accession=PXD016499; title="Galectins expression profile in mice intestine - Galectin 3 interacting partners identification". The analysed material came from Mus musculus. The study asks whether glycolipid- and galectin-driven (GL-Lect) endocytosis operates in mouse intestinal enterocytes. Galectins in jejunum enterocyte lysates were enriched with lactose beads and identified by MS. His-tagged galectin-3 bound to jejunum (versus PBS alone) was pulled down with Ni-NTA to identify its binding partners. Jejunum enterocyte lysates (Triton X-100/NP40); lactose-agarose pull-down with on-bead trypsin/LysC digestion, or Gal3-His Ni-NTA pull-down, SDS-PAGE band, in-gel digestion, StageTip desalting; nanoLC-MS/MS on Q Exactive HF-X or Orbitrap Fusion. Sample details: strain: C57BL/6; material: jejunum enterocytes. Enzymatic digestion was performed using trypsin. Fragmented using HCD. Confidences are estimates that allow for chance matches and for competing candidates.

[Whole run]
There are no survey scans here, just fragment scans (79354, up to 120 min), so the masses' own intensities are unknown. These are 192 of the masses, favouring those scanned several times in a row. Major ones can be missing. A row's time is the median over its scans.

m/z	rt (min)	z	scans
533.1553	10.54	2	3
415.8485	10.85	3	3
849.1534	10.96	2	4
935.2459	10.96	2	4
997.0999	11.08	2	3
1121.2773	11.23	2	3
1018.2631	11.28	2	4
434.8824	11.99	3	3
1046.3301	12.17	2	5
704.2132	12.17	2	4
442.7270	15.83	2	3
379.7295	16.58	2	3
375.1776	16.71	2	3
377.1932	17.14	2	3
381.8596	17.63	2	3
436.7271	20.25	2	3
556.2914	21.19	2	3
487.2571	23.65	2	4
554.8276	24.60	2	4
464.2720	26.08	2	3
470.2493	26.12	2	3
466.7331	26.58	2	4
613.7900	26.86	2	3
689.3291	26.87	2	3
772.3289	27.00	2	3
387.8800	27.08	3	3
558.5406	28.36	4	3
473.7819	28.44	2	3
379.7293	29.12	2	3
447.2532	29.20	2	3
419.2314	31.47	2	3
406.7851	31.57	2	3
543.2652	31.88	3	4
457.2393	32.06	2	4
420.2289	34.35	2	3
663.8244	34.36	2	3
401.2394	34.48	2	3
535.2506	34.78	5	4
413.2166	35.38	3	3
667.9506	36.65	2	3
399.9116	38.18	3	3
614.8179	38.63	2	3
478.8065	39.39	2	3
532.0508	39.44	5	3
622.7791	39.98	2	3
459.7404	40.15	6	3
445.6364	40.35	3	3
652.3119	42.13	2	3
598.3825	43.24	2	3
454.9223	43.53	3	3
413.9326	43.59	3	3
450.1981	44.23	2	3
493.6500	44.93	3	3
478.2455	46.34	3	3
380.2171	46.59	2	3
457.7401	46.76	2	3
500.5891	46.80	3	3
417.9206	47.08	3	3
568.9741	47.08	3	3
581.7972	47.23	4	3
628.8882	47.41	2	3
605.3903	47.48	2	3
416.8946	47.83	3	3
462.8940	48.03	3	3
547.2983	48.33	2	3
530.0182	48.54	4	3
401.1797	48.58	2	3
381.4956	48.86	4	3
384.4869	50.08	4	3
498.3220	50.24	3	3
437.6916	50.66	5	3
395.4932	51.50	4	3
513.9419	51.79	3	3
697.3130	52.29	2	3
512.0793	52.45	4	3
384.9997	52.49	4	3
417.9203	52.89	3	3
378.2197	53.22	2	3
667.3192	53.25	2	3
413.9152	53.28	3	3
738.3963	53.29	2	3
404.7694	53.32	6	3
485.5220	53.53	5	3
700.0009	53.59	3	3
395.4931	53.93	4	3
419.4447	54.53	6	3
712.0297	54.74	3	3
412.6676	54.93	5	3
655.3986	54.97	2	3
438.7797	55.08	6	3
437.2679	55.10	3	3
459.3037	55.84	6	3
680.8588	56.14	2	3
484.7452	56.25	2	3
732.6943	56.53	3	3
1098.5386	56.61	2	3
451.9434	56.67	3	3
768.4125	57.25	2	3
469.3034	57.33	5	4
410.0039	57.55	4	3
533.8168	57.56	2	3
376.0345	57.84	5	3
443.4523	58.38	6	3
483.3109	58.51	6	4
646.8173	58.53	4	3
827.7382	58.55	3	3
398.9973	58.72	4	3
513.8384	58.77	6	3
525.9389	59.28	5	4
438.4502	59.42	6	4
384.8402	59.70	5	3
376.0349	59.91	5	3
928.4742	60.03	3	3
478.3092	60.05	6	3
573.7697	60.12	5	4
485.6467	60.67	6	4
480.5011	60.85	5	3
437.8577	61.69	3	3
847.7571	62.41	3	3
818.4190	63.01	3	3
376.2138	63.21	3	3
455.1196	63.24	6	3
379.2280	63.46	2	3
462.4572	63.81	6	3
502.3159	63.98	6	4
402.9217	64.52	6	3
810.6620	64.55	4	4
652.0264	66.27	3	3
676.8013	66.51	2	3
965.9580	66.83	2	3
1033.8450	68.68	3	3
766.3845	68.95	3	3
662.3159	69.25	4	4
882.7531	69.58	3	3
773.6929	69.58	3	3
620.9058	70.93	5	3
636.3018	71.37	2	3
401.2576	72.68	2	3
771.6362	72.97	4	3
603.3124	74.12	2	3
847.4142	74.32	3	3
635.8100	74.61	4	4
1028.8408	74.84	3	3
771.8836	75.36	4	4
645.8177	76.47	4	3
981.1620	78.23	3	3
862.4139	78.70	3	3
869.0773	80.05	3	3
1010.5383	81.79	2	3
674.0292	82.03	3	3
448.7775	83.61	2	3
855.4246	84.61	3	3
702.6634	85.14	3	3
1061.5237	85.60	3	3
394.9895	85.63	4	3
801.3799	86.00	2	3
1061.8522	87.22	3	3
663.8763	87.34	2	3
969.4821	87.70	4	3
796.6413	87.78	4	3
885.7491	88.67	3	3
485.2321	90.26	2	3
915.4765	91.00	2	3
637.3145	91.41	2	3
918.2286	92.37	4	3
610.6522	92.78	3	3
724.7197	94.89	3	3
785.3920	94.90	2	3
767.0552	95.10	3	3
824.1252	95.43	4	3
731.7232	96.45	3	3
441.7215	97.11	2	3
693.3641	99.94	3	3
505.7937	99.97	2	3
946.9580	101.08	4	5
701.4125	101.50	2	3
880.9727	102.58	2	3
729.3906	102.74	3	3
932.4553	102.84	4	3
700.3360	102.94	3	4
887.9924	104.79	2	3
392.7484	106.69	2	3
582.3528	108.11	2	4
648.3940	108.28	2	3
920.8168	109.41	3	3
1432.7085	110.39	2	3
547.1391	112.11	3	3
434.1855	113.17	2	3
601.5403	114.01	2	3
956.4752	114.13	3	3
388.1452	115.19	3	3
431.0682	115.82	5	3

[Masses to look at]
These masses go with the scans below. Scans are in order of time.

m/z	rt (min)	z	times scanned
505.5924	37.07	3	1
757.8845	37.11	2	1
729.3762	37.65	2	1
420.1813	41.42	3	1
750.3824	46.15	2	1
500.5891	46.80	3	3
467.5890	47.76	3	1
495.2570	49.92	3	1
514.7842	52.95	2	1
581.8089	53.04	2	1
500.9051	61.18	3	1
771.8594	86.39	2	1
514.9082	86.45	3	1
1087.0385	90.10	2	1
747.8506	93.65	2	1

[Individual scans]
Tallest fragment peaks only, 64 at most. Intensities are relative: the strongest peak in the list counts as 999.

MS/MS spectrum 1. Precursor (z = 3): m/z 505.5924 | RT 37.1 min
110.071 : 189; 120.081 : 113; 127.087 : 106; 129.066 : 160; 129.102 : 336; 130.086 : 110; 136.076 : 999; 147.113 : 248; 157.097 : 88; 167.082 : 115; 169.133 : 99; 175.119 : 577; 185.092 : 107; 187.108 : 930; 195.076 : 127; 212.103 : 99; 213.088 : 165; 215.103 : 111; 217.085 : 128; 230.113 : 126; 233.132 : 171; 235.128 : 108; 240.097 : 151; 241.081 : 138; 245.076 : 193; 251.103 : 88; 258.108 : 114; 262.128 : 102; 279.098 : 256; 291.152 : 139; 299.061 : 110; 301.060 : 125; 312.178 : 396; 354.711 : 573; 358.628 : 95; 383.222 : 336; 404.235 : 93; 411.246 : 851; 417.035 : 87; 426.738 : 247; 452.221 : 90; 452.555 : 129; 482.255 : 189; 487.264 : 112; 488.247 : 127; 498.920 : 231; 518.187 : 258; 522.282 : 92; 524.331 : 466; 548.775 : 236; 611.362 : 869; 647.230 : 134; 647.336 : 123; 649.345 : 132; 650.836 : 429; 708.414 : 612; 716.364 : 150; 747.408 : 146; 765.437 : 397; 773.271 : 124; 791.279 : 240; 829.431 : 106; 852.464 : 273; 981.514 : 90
Hits:
  DVGAETLLH[Carbamidomethyl]SC[Carbamidomethyl]KK (0.25)
  DVGAETLLHSC[Carbamidomethyl]K[Carbamidomethyl]K (0.15)
  none of these (0.60)
These differ only in where the modification sits.
What each peak is (first sequence):
147.113 → y1 +K
829.431 → y6
522.282 → y8 2+ +TL
650.836 → y11 2+ +GAE
215.103 → b2 +DV
129.102 → y1-H2O
130.086 → y1-NH3
488.247 → b9-H2O 2+
187.108 → a2
110.071 → immonium H

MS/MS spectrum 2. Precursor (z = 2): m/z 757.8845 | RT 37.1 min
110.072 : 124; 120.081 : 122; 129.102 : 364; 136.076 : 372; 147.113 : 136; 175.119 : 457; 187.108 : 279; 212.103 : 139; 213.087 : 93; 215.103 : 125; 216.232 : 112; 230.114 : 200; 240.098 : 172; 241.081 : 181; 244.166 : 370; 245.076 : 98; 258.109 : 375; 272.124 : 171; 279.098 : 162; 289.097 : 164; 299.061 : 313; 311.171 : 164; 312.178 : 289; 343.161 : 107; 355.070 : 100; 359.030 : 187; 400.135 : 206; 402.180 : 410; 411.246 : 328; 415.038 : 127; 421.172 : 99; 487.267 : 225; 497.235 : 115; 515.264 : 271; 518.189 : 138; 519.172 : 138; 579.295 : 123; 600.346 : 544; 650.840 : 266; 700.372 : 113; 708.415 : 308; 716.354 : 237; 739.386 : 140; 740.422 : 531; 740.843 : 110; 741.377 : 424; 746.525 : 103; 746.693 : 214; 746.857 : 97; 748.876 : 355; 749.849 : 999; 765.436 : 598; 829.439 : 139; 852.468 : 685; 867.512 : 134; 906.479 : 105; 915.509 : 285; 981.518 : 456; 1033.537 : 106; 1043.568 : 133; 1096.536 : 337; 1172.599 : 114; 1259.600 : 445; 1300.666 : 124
Hits:
  DVGAETLLHSC[Carbamidomethyl]K[Carbamidomethyl]K (0.70)
  DVGAETLLH[Carbamidomethyl]SC[Carbamidomethyl]KK (0.05)
  none of these (0.25)
These differ only in where the modification sits.
What each peak is (first sequence):
147.113 → y1 +K
579.295 → y4 +SC[Carbamidomethyl]K[Carbamidomethyl]
716.354 → y5 +H
829.439 → y6 +L
1043.568 → y8 +TL
1172.599 → y9 +E
1300.666 → y11 +GA
650.840 → y11 2+
700.372 → y12 2+ +V
215.103 → b2 +DV
272.124 → b3 +G
343.161 → b4 +A
129.102 → y1-H2O
187.108 → a2
748.876 → parent-H2O 2+
110.072 → immonium H

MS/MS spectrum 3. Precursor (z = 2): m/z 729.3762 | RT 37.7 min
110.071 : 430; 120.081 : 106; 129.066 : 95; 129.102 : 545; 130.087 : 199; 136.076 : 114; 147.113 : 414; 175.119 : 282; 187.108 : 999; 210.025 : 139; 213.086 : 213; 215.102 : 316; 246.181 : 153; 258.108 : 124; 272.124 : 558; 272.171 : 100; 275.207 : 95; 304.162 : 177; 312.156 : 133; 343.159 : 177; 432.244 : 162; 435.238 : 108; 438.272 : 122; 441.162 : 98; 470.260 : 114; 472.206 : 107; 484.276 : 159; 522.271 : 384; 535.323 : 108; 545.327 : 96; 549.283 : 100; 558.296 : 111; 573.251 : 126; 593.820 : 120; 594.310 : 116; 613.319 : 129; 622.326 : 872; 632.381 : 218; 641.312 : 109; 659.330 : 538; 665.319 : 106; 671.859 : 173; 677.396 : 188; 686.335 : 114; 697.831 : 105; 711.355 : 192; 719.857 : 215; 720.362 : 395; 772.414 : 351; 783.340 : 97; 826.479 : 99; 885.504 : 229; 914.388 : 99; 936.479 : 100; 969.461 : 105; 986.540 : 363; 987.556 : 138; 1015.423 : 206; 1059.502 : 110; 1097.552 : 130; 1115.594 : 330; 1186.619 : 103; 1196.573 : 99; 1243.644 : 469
Hits:
  DVGAETLLHSC[Carbamidomethyl]KK (0.99)
What each peak is:
147.113 → y1 +K
275.207 → y2 +K
435.238 → y3 +C[Carbamidomethyl]
522.271 → y4 +S
659.330 → y5 +H
772.414 → y6 +L
885.504 → y7 +L
986.540 → y8 +T
1115.594 → y9 +E
558.296 → y9 2+
1186.619 → y10 +A
593.820 → y10 2+
1243.644 → y11 +G
622.326 → y11 2+
671.859 → y12 2+ +V
215.102 → b2 +DV
272.124 → b3 +G
343.159 → b4 +A
472.206 → b5 +E
573.251 → b6 +T
686.335 → b7 +L
936.479 → b9 +LH
129.102 → y1-H2O
130.087 → y1-NH3
641.312 → y5-H2O
613.319 → y11-H2O 2+
187.108 → a2
720.362 → parent-H2O 2+
129.066 → int GA
258.108 → int GAE
110.071 → immonium H

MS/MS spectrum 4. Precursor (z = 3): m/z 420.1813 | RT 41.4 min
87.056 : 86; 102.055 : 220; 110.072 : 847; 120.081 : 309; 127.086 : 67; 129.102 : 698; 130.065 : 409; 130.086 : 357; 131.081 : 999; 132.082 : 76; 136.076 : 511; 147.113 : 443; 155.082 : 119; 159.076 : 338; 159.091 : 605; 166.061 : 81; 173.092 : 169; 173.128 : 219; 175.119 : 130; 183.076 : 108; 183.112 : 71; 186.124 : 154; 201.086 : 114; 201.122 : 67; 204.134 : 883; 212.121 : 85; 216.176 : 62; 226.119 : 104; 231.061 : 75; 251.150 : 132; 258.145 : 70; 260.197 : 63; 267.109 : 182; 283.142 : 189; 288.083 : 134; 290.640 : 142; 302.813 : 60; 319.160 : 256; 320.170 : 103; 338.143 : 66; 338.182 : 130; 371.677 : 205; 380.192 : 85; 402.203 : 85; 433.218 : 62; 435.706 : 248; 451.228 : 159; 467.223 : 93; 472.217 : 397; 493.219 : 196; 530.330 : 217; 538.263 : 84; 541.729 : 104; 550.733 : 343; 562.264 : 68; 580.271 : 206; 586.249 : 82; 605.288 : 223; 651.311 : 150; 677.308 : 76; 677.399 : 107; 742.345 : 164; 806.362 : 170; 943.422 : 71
Hits:
  SADDGAHSQNEK (0.99)
What each peak is:
147.113 → y1 +K
605.288 → y5
742.345 → y6 +H
371.677 → y6 2+
435.706 → y8 2+ +GA
493.219 → y9 2+ +D
550.733 → y10 2+ +D
586.249 → y11 2+ +A
159.076 → b2 +SA
129.102 → y1-H2O
130.086 → y1-NH3
258.145 → y2-H2O
541.729 → y10-H2O 2+
131.081 → a2
288.083 → int DDG
87.056 → immonium N
102.055 → immonium E
110.072 → immonium H

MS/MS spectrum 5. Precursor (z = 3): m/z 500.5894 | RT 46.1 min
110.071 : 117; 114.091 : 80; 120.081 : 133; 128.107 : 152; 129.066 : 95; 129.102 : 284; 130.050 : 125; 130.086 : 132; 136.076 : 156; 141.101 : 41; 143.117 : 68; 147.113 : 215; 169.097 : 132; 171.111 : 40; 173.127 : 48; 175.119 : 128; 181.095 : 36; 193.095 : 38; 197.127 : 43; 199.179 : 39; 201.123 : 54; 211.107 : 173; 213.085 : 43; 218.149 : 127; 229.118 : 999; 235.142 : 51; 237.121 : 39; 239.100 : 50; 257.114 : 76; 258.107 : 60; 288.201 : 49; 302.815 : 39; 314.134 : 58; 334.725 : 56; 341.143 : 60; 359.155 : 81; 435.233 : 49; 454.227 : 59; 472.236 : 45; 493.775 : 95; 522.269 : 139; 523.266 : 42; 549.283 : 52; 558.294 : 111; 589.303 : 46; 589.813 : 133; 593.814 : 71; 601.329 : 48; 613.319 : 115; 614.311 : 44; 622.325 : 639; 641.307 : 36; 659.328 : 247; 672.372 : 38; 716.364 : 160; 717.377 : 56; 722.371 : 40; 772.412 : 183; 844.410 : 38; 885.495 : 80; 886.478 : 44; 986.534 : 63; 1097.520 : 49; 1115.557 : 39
Against scan 3, the neutral mass is about 42.01 Da heavier. Shared peaks include that scan's y4, y5, y6, y7, y8, y9 2+, y10 2+ and y11 2+. Moved by the same mass: that scan's b2 to 257.114, b3 to 314.134.
Hits:
  [Acetyl]-DVGAETLLHSC[Carbamidomethyl]KK (0.75)
  none of these (0.25)
What each peak is:
147.113 → y1 +K
435.233 → y3 +C[Carbamidomethyl]K
522.269 → y4 +S
659.328 → y5 +H
772.412 → y6 +L
885.495 → y7 +L
986.534 → y8 +T
493.775 → y8 2+
558.294 → y9 2+ +E
593.814 → y10 2+ +A
622.325 → y11 2+ +G
257.114 → b2 +[Acetyl]-DV
314.134 → b3 +G
129.102 → y1-H2O
130.086 → y1-NH3
613.319 → y11-H2O 2+
239.100 → b2-H2O
130.050 → a1
229.118 → a2
129.066 → int GA
258.107 → int GAE
359.155 → int GAET
110.071 → immonium H

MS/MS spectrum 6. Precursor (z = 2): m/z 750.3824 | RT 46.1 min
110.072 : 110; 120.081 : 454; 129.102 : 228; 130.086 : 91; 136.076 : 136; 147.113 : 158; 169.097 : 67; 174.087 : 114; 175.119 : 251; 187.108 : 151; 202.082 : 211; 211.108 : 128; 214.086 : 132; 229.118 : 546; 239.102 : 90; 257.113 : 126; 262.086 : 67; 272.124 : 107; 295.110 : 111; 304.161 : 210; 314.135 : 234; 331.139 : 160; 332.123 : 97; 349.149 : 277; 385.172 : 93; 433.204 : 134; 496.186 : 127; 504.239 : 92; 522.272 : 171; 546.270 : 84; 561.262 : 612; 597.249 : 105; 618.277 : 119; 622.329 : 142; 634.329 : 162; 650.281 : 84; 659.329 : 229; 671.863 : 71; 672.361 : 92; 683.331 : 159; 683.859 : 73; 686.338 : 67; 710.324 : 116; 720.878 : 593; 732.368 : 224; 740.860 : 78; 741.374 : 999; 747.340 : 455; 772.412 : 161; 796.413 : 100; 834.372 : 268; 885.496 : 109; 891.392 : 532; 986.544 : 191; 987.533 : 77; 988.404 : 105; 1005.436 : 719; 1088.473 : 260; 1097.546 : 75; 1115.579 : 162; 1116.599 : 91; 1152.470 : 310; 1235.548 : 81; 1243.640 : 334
Against scan 3, the neutral mass is about 42.01 Da heavier. Shared peaks include scan 3's y5, y6, y7, y8, y9, y11, y11 2+ and y12 2+. Shifted by that mass: scan 3's b2 to 257.113, b3 to 314.135, b4 to 385.172.
Hits:
  [Acetyl]-DVGAETLLHSC[Carbamidomethyl]KK (0.65)
  none of these (0.35)
What each peak is:
147.113 → y1 +K
522.272 → y4 +SC[Carbamidomethyl]K
659.329 → y5 +H
772.412 → y6 +L
885.496 → y7 +L
986.544 → y8 +T
1115.579 → y9 +E
1243.640 → y11 +GA
622.329 → y11 2+
671.863 → y12 2+ +V
257.113 → b2 +[Acetyl]-DV
314.135 → b3 +G
385.172 → b4 +A
129.102 → y1-H2O
130.086 → y1-NH3
239.102 → b2-H2O
597.249 → b6-H2O
229.118 → a2
741.374 → parent-H2O 2+
110.072 → immonium H
672.361 → y12 2+ isotope

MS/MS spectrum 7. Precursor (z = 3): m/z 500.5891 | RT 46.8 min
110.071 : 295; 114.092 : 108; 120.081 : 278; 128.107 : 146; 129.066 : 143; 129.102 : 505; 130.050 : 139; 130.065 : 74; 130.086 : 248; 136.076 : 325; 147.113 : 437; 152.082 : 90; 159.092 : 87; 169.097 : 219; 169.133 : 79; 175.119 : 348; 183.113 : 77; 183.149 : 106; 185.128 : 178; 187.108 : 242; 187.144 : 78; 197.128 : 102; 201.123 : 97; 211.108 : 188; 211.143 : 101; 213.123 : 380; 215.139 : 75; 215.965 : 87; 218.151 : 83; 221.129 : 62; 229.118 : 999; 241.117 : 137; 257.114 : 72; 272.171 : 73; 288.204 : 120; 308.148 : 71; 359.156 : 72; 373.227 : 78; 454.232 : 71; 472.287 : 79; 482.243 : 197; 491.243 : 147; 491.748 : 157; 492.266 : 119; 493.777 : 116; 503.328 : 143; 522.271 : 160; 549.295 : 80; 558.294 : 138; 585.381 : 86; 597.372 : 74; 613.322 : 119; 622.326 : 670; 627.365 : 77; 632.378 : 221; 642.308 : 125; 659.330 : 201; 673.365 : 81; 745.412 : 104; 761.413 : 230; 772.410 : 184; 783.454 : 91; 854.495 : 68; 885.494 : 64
Compared with scan 3, this peptide measures about 42.01 Da heavier. The peaks in common include scan 3's y1, y4, y5, y6, y7, y9 2+ and y11 2+. Moved by the same mass: that scan's b2 to 257.114.
Hits:
  [Acetyl]-DVGAETLLHSC[Carbamidomethyl]KK (0.75)
  none of these (0.25)
What each peak is:
147.113 → y1 +K
522.271 → y4 +SC[Carbamidomethyl]K
659.330 → y5 +H
772.410 → y6 +L
885.494 → y7 +L
493.777 → y8 2+ +T
558.294 → y9 2+ +E
622.326 → y11 2+ +GA
257.114 → b2 +[Acetyl]-DV
129.102 → y1-H2O
130.086 → y1-NH3
642.308 → y5-NH3
549.295 → y9-H2O 2+
613.322 → y11-H2O 2+
130.050 → a1
229.118 → a2
359.156 → int GAET
110.071 → immonium H

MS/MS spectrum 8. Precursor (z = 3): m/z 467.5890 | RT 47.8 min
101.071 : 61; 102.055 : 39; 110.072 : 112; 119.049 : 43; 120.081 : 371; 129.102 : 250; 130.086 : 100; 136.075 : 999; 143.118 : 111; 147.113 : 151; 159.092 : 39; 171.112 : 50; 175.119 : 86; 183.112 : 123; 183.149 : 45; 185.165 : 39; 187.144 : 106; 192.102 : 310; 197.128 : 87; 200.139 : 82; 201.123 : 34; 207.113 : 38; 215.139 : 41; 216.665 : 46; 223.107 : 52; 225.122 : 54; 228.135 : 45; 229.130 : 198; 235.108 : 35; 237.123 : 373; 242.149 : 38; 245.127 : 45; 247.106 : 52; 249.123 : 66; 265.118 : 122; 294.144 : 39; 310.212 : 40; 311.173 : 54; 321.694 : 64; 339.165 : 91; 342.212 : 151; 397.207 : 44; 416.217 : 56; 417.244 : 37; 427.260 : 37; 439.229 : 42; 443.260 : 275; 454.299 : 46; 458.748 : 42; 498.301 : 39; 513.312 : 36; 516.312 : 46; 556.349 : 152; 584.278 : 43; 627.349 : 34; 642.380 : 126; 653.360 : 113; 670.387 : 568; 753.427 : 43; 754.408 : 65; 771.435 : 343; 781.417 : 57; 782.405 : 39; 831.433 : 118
Hits:
  QVQTIGFEHITK (0.90)
What each peak is:
147.113 → y1 +K
498.301 → y4 +HIT
831.433 → y7 +GFE
416.217 → y7 2+
228.135 → b2 +QV
627.349 → b6
129.102 → y1-H2O
130.086 → y1-NH3
339.165 → b3-NH3
439.229 → b4-H2O
101.071 → a1
200.139 → a2
102.055 → immonium E
110.072 → immonium H
120.081 → immonium F

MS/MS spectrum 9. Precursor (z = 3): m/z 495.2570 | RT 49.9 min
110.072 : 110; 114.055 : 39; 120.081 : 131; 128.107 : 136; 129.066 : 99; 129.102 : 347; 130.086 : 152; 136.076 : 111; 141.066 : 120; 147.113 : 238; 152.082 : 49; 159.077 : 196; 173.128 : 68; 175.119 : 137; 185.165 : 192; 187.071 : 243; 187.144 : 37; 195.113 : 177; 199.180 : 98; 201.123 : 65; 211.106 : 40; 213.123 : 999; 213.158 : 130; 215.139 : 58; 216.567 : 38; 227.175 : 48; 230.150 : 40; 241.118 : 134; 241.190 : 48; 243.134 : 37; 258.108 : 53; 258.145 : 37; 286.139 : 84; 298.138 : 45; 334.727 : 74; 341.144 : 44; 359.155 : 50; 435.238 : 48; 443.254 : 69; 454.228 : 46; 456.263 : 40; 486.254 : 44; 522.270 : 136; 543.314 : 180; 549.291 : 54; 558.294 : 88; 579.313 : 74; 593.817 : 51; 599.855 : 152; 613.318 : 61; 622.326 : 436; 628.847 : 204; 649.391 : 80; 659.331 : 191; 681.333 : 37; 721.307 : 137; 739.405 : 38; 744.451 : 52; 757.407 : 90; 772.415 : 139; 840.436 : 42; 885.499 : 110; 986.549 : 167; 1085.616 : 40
Compared with scan 3, the neutral mass is about 26.01 Da heavier. The peaks in common include scan 3's y4, y5, y6, y7, y8, y9 2+, y10 2+ and y11 2+. Moved by the same mass: scan 3's b2 to 241.118, b3 to 298.138.
Hits:
  [Delta:H(2)C(2)]-DVGAETLLHSC[Carbamidomethyl]KK (0.80)
  none of these (0.20)
What each peak is:
147.113 → y1 +K
435.238 → y3 +C[Carbamidomethyl]K
522.270 → y4 +S
659.331 → y5 +H
772.415 → y6 +L
885.499 → y7 +L
443.254 → y7 2+
986.549 → y8 +T
558.294 → y9 2+ +E
593.817 → y10 2+ +A
622.326 → y11 2+ +G
241.118 → b2 +[Delta:H(2)C(2)]-DV
298.138 → b3 +G
129.102 → y1-H2O
130.086 → y1-NH3
549.291 → y9-H2O 2+
613.318 → y11-H2O 2+
114.055 → a1
213.123 → a2
129.066 → int GA
187.144 → int TL-CO
199.180 → int LL-CO
215.139 → int TL
227.175 → int LL
258.108 → int GAE
359.155 → int GAET
110.072 → immonium H

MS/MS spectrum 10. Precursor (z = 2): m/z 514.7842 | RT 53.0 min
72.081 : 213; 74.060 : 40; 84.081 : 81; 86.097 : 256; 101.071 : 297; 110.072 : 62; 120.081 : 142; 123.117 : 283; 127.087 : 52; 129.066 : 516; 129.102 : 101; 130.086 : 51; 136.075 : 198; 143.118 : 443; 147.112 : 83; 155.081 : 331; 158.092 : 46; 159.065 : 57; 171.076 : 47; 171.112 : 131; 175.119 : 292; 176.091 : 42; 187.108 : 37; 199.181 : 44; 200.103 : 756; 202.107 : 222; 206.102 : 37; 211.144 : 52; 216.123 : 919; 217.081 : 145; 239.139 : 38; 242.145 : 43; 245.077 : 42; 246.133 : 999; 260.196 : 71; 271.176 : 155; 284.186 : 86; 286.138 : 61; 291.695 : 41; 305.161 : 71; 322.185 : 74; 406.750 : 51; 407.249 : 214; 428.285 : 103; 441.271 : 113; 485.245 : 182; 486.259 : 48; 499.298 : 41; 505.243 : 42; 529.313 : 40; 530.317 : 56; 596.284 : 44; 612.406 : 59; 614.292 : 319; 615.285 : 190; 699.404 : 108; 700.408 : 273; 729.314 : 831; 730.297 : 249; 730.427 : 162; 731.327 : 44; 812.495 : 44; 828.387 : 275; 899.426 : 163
Hits:
  TDAEALPALK (0.90)
What each peak is:
147.112 → y1 +K
260.196 → y2 +L
428.285 → y4 +PA
612.406 → y6 +AL
406.750 → y8 2+ +AE
217.081 → b2 +TD
129.102 → y1-H2O
130.086 → y1-NH3
74.060 → a1
84.081 → immonium K-NH3
86.097 → immonium L/I
Probably co-isolated: GAAVDEYFR [z=2] - b2 129.066, y1 175.119, b3 200.103, y2 322.185, y4 614.292, y5 729.314, y6 828.387, y7 899.426

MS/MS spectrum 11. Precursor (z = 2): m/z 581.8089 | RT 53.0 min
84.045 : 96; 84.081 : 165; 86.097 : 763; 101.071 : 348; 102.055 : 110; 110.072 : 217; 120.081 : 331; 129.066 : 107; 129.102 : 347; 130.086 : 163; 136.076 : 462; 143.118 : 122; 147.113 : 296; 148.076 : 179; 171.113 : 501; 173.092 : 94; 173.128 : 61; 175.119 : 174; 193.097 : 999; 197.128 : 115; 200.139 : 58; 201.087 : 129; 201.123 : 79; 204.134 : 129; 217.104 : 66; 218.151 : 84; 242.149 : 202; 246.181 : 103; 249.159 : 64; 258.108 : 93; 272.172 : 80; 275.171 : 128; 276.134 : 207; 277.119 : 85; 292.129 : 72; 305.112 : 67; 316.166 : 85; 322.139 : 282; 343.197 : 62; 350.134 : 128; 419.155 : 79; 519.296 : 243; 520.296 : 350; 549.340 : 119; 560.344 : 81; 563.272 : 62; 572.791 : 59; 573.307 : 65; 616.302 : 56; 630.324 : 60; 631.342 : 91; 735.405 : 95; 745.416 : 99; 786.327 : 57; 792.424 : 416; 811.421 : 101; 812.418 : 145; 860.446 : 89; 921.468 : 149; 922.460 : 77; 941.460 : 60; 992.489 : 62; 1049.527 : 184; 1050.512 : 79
Hits:
  LGAEGGEGFVVK (0.99)
What each peak is:
147.113 → y1 +K
246.181 → y2 +V
549.340 → y5 +GFV
735.405 → y7 +GE
792.424 → y8 +G
921.468 → y9 +E
1049.527 → y11 +GA
171.113 → b2 +LG
242.149 → b3 +A
129.102 → y1-H2O
130.086 → y1-NH3
143.118 → a2
258.108 → int GAE
84.045 → immonium E-H2O
84.081 → immonium K-NH3
86.097 → immonium L/I
102.055 → immonium E
120.081 → immonium F

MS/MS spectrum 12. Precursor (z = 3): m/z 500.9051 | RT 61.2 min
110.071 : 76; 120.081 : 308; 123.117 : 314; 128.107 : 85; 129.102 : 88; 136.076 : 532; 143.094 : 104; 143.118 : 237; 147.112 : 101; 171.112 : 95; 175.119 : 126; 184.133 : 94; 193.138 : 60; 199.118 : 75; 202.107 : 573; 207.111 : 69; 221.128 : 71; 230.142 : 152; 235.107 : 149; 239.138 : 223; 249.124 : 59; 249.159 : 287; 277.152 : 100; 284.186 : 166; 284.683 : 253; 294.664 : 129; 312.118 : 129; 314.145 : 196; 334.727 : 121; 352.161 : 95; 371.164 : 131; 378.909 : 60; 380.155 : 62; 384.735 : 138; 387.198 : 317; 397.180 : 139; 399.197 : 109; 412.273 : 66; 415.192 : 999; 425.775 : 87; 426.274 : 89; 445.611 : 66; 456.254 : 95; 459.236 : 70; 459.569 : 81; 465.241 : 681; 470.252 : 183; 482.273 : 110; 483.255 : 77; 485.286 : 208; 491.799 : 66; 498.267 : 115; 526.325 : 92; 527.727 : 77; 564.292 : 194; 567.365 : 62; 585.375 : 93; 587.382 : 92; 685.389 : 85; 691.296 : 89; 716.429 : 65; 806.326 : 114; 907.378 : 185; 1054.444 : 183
Hits:
  LYAVFTDYEHDK (0.99)
What each peak is:
147.112 → y1 +K
399.197 → y3 +HD
691.296 → y5 +YE
806.326 → y6 +D
907.378 → y7 +T
1054.444 → y8 +F
527.727 → y8 2+
277.152 → b2 +LY
129.102 → y1-H2O
249.159 → a2
110.071 → immonium H
120.081 → immonium F
136.076 → immonium Y

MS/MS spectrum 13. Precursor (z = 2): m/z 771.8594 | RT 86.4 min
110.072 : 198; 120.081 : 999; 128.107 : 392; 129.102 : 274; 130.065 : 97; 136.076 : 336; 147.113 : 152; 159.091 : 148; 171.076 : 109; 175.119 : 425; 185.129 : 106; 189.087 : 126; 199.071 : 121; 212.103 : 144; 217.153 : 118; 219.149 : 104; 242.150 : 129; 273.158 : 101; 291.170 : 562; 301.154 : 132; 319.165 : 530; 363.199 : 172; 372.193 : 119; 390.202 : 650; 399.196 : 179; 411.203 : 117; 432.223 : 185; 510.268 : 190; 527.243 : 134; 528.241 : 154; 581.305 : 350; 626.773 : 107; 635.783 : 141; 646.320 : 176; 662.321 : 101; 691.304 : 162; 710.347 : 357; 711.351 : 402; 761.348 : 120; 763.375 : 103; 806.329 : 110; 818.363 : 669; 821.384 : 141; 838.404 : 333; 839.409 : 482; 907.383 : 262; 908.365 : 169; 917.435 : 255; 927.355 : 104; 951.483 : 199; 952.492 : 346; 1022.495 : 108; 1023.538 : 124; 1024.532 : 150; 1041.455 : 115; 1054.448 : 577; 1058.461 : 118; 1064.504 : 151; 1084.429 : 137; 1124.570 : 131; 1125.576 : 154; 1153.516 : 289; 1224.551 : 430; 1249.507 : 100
Hits:
  [Acetyl]-LYAVFTDYEHDK (0.45)
  none of these (0.55)
What each peak is:
147.113 → y1 +K
399.196 → y3 +HD
528.241 → y4 +E
691.304 → y5 +Y
806.329 → y6 +D
907.383 → y7 +T
1054.448 → y8 +F
1153.516 → y9 +V
1224.551 → y10 +A
319.165 → b2 +[Acetyl]-LY
390.202 → b3 +A
129.102 → y1-H2O
301.154 → b2-H2O
372.193 → b3-H2O
128.107 → a1
291.170 → a2
110.072 → immonium H
120.081 → immonium F
136.076 → immonium Y

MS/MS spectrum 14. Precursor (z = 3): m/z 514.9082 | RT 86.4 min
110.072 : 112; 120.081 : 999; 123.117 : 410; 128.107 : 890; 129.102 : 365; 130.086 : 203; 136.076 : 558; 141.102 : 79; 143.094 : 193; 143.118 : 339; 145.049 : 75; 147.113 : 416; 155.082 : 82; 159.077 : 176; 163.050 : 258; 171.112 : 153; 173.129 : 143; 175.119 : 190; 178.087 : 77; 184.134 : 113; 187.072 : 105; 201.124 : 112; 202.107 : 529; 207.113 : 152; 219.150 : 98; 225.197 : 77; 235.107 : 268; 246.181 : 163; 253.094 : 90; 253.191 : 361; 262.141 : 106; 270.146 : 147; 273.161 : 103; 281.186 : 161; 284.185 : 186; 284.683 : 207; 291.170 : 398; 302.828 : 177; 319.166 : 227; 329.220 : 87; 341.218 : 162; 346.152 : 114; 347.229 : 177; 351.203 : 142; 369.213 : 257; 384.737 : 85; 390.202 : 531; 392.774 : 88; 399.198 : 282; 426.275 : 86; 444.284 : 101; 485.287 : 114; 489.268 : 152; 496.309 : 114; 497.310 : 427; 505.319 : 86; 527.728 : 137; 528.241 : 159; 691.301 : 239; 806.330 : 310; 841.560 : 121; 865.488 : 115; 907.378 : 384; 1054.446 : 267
Relative to scan 12, this peptide measures about 42.01 Da heavier. Recurring here: scan 12's y1, y3, y5, y6, y7, y8 and y8 2+. Shifted by that mass: that scan's b2 to 319.166.
Hits:
  [Acetyl]-LYAVFTDYEHDK (0.90)
What each peak is:
147.113 → y1 +K
262.141 → y2 +D
399.198 → y3 +H
528.241 → y4 +E
691.301 → y5 +Y
346.152 → y5 2+
806.330 → y6 +D
907.378 → y7 +T
1054.446 → y8 +F
527.728 → y8 2+
319.166 → b2 +[Acetyl]-LY
390.202 → b3 +A
489.268 → b4 +V
129.102 → y1-H2O
130.086 → y1-NH3
128.107 → a1
291.170 → a2
143.118 → int AV-CO
171.112 → int AV
207.113 → int YA-CO
235.107 → int YA
253.094 → int HD
110.072 → immonium H
120.081 → immonium F
136.076 → immonium Y

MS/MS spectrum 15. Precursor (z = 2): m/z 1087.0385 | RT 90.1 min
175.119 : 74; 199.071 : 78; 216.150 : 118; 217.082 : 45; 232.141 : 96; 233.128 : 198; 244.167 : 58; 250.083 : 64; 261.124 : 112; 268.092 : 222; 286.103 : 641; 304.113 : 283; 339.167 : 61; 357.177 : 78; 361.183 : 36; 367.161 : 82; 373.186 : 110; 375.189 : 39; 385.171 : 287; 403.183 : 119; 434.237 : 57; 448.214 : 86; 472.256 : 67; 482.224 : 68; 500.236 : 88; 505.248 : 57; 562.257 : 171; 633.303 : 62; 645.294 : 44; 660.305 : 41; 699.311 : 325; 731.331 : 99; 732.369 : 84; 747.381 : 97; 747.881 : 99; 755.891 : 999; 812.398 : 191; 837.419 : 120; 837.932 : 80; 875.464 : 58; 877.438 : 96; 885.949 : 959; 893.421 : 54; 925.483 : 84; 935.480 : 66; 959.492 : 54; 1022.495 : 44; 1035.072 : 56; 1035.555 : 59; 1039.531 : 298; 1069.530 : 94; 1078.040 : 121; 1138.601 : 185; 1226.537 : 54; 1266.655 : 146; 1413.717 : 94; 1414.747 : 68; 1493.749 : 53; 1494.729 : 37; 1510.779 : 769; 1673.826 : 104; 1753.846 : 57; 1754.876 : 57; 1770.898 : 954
Hits:
  [Acetyl]-SSSVPYPFQVNLLHNSEGR (0.90)
What each peak is:
175.119 → y1 +R
232.141 → y2 +G
361.183 → y3 +E
448.214 → y4 +S
562.257 → y5 +N
699.311 → y6 +H
812.398 → y7 +L
925.483 → y8 +L
1039.531 → y9 +N
1138.601 → y10 +V
1266.655 → y11 +Q
1413.717 → y12 +F
1510.779 → y13 +P
755.891 → y13 2+
1673.826 → y14 +Y
837.419 → y14 2+
1770.898 → y15 +P
885.949 → y15 2+
935.480 → y16 2+ +V
217.082 → b2 +[Acetyl]-SS
304.113 → b3 +S
403.183 → b4 +V
500.236 → b5 +P
1022.495 → y9-NH3
1493.749 → y13-NH3
747.381 → y13-NH3 2+
1753.846 → y15-NH3
877.438 → y15-NH3 2+
199.071 → b2-H2O
286.103 → b3-H2O
385.171 → b4-H2O
482.224 → b5-H2O
645.294 → b6-H2O
375.189 → a4
1078.040 → parent-H2O 2+
233.128 → int PY-CO
261.124 → int PY
373.186 → int PFQ
472.256 → int PFQV
633.303 → int PYPFQ
732.369 → int PYPFQV
747.881 → y13-NH3 2+ isotope

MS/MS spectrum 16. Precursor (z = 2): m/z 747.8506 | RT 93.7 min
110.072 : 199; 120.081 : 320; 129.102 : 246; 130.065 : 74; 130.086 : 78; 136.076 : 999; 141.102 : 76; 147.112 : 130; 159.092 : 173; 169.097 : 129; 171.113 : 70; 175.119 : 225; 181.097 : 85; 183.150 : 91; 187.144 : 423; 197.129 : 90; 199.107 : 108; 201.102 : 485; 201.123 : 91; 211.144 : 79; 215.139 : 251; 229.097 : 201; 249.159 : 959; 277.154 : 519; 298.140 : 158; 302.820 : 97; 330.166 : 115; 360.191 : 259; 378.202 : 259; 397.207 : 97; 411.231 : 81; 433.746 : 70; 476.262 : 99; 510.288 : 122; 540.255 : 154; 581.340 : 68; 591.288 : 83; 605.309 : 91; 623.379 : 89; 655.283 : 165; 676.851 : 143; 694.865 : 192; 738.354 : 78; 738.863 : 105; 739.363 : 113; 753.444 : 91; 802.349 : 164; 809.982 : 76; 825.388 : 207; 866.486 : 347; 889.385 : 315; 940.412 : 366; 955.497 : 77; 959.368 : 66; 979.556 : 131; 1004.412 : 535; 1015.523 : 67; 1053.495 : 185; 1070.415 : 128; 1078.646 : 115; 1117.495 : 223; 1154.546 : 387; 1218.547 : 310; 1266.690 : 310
Hits:
  YLTLDSFDAM[Oxidation]FR (0.99)
What each peak is:
175.119 → y1 +R
540.255 → y4 +AM[Oxidation]F
655.283 → y5 +D
802.349 → y6 +F
889.385 → y7 +S
1004.412 → y8 +D
1117.495 → y9 +L
1218.547 → y10 +T
277.154 → b2 +YL
378.202 → b3 +T
476.262 → y4-CH4SO
591.288 → y5-CH4SO
738.354 → y6-CH4SO
825.388 → y7-CH4SO
940.412 → y8-CH4SO
1053.495 → y9-CH4SO
1154.546 → y10-CH4SO
360.191 → b3-H2O
249.159 → a2
187.144 → int LT-CO
197.129 → int LT-H2O
215.139 → int LT
330.166 → int TLD
120.081 → immonium F
136.076 → immonium Y

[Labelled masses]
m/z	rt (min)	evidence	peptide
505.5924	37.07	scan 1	DVGAETLLH[Carbamidomethyl]SC[Carbamidomethyl]KK (only a guess)
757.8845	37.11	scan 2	DVGAETLLHSC[Carbamidomethyl]K[Carbamidomethyl]K (uncertain)
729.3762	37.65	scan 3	DVGAETLLHSC[Carbamidomethyl]KK
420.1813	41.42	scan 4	SADDGAHSQNEK
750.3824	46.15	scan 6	[Acetyl]-DVGAETLLHSC[Carbamidomethyl]KK (uncertain)
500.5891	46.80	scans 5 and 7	[Acetyl]-DVGAETLLHSC[Carbamidomethyl]KK (uncertain)
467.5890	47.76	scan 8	QVQTIGFEHITK
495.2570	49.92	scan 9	[Delta:H(2)C(2)]-DVGAETLLHSC[Carbamidomethyl]KK (uncertain)
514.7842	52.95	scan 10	TDAEALPALK
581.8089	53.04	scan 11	LGAEGGEGFVVK
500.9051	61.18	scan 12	LYAVFTDYEHDK
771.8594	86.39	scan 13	[Acetyl]-LYAVFTDYEHDK (only a guess)
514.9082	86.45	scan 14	[Acetyl]-LYAVFTDYEHDK
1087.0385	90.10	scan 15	[Acetyl]-SSSVPYPFQVNLLHNSEGR
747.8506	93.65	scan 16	YLTLDSFDAM[Oxidation]FR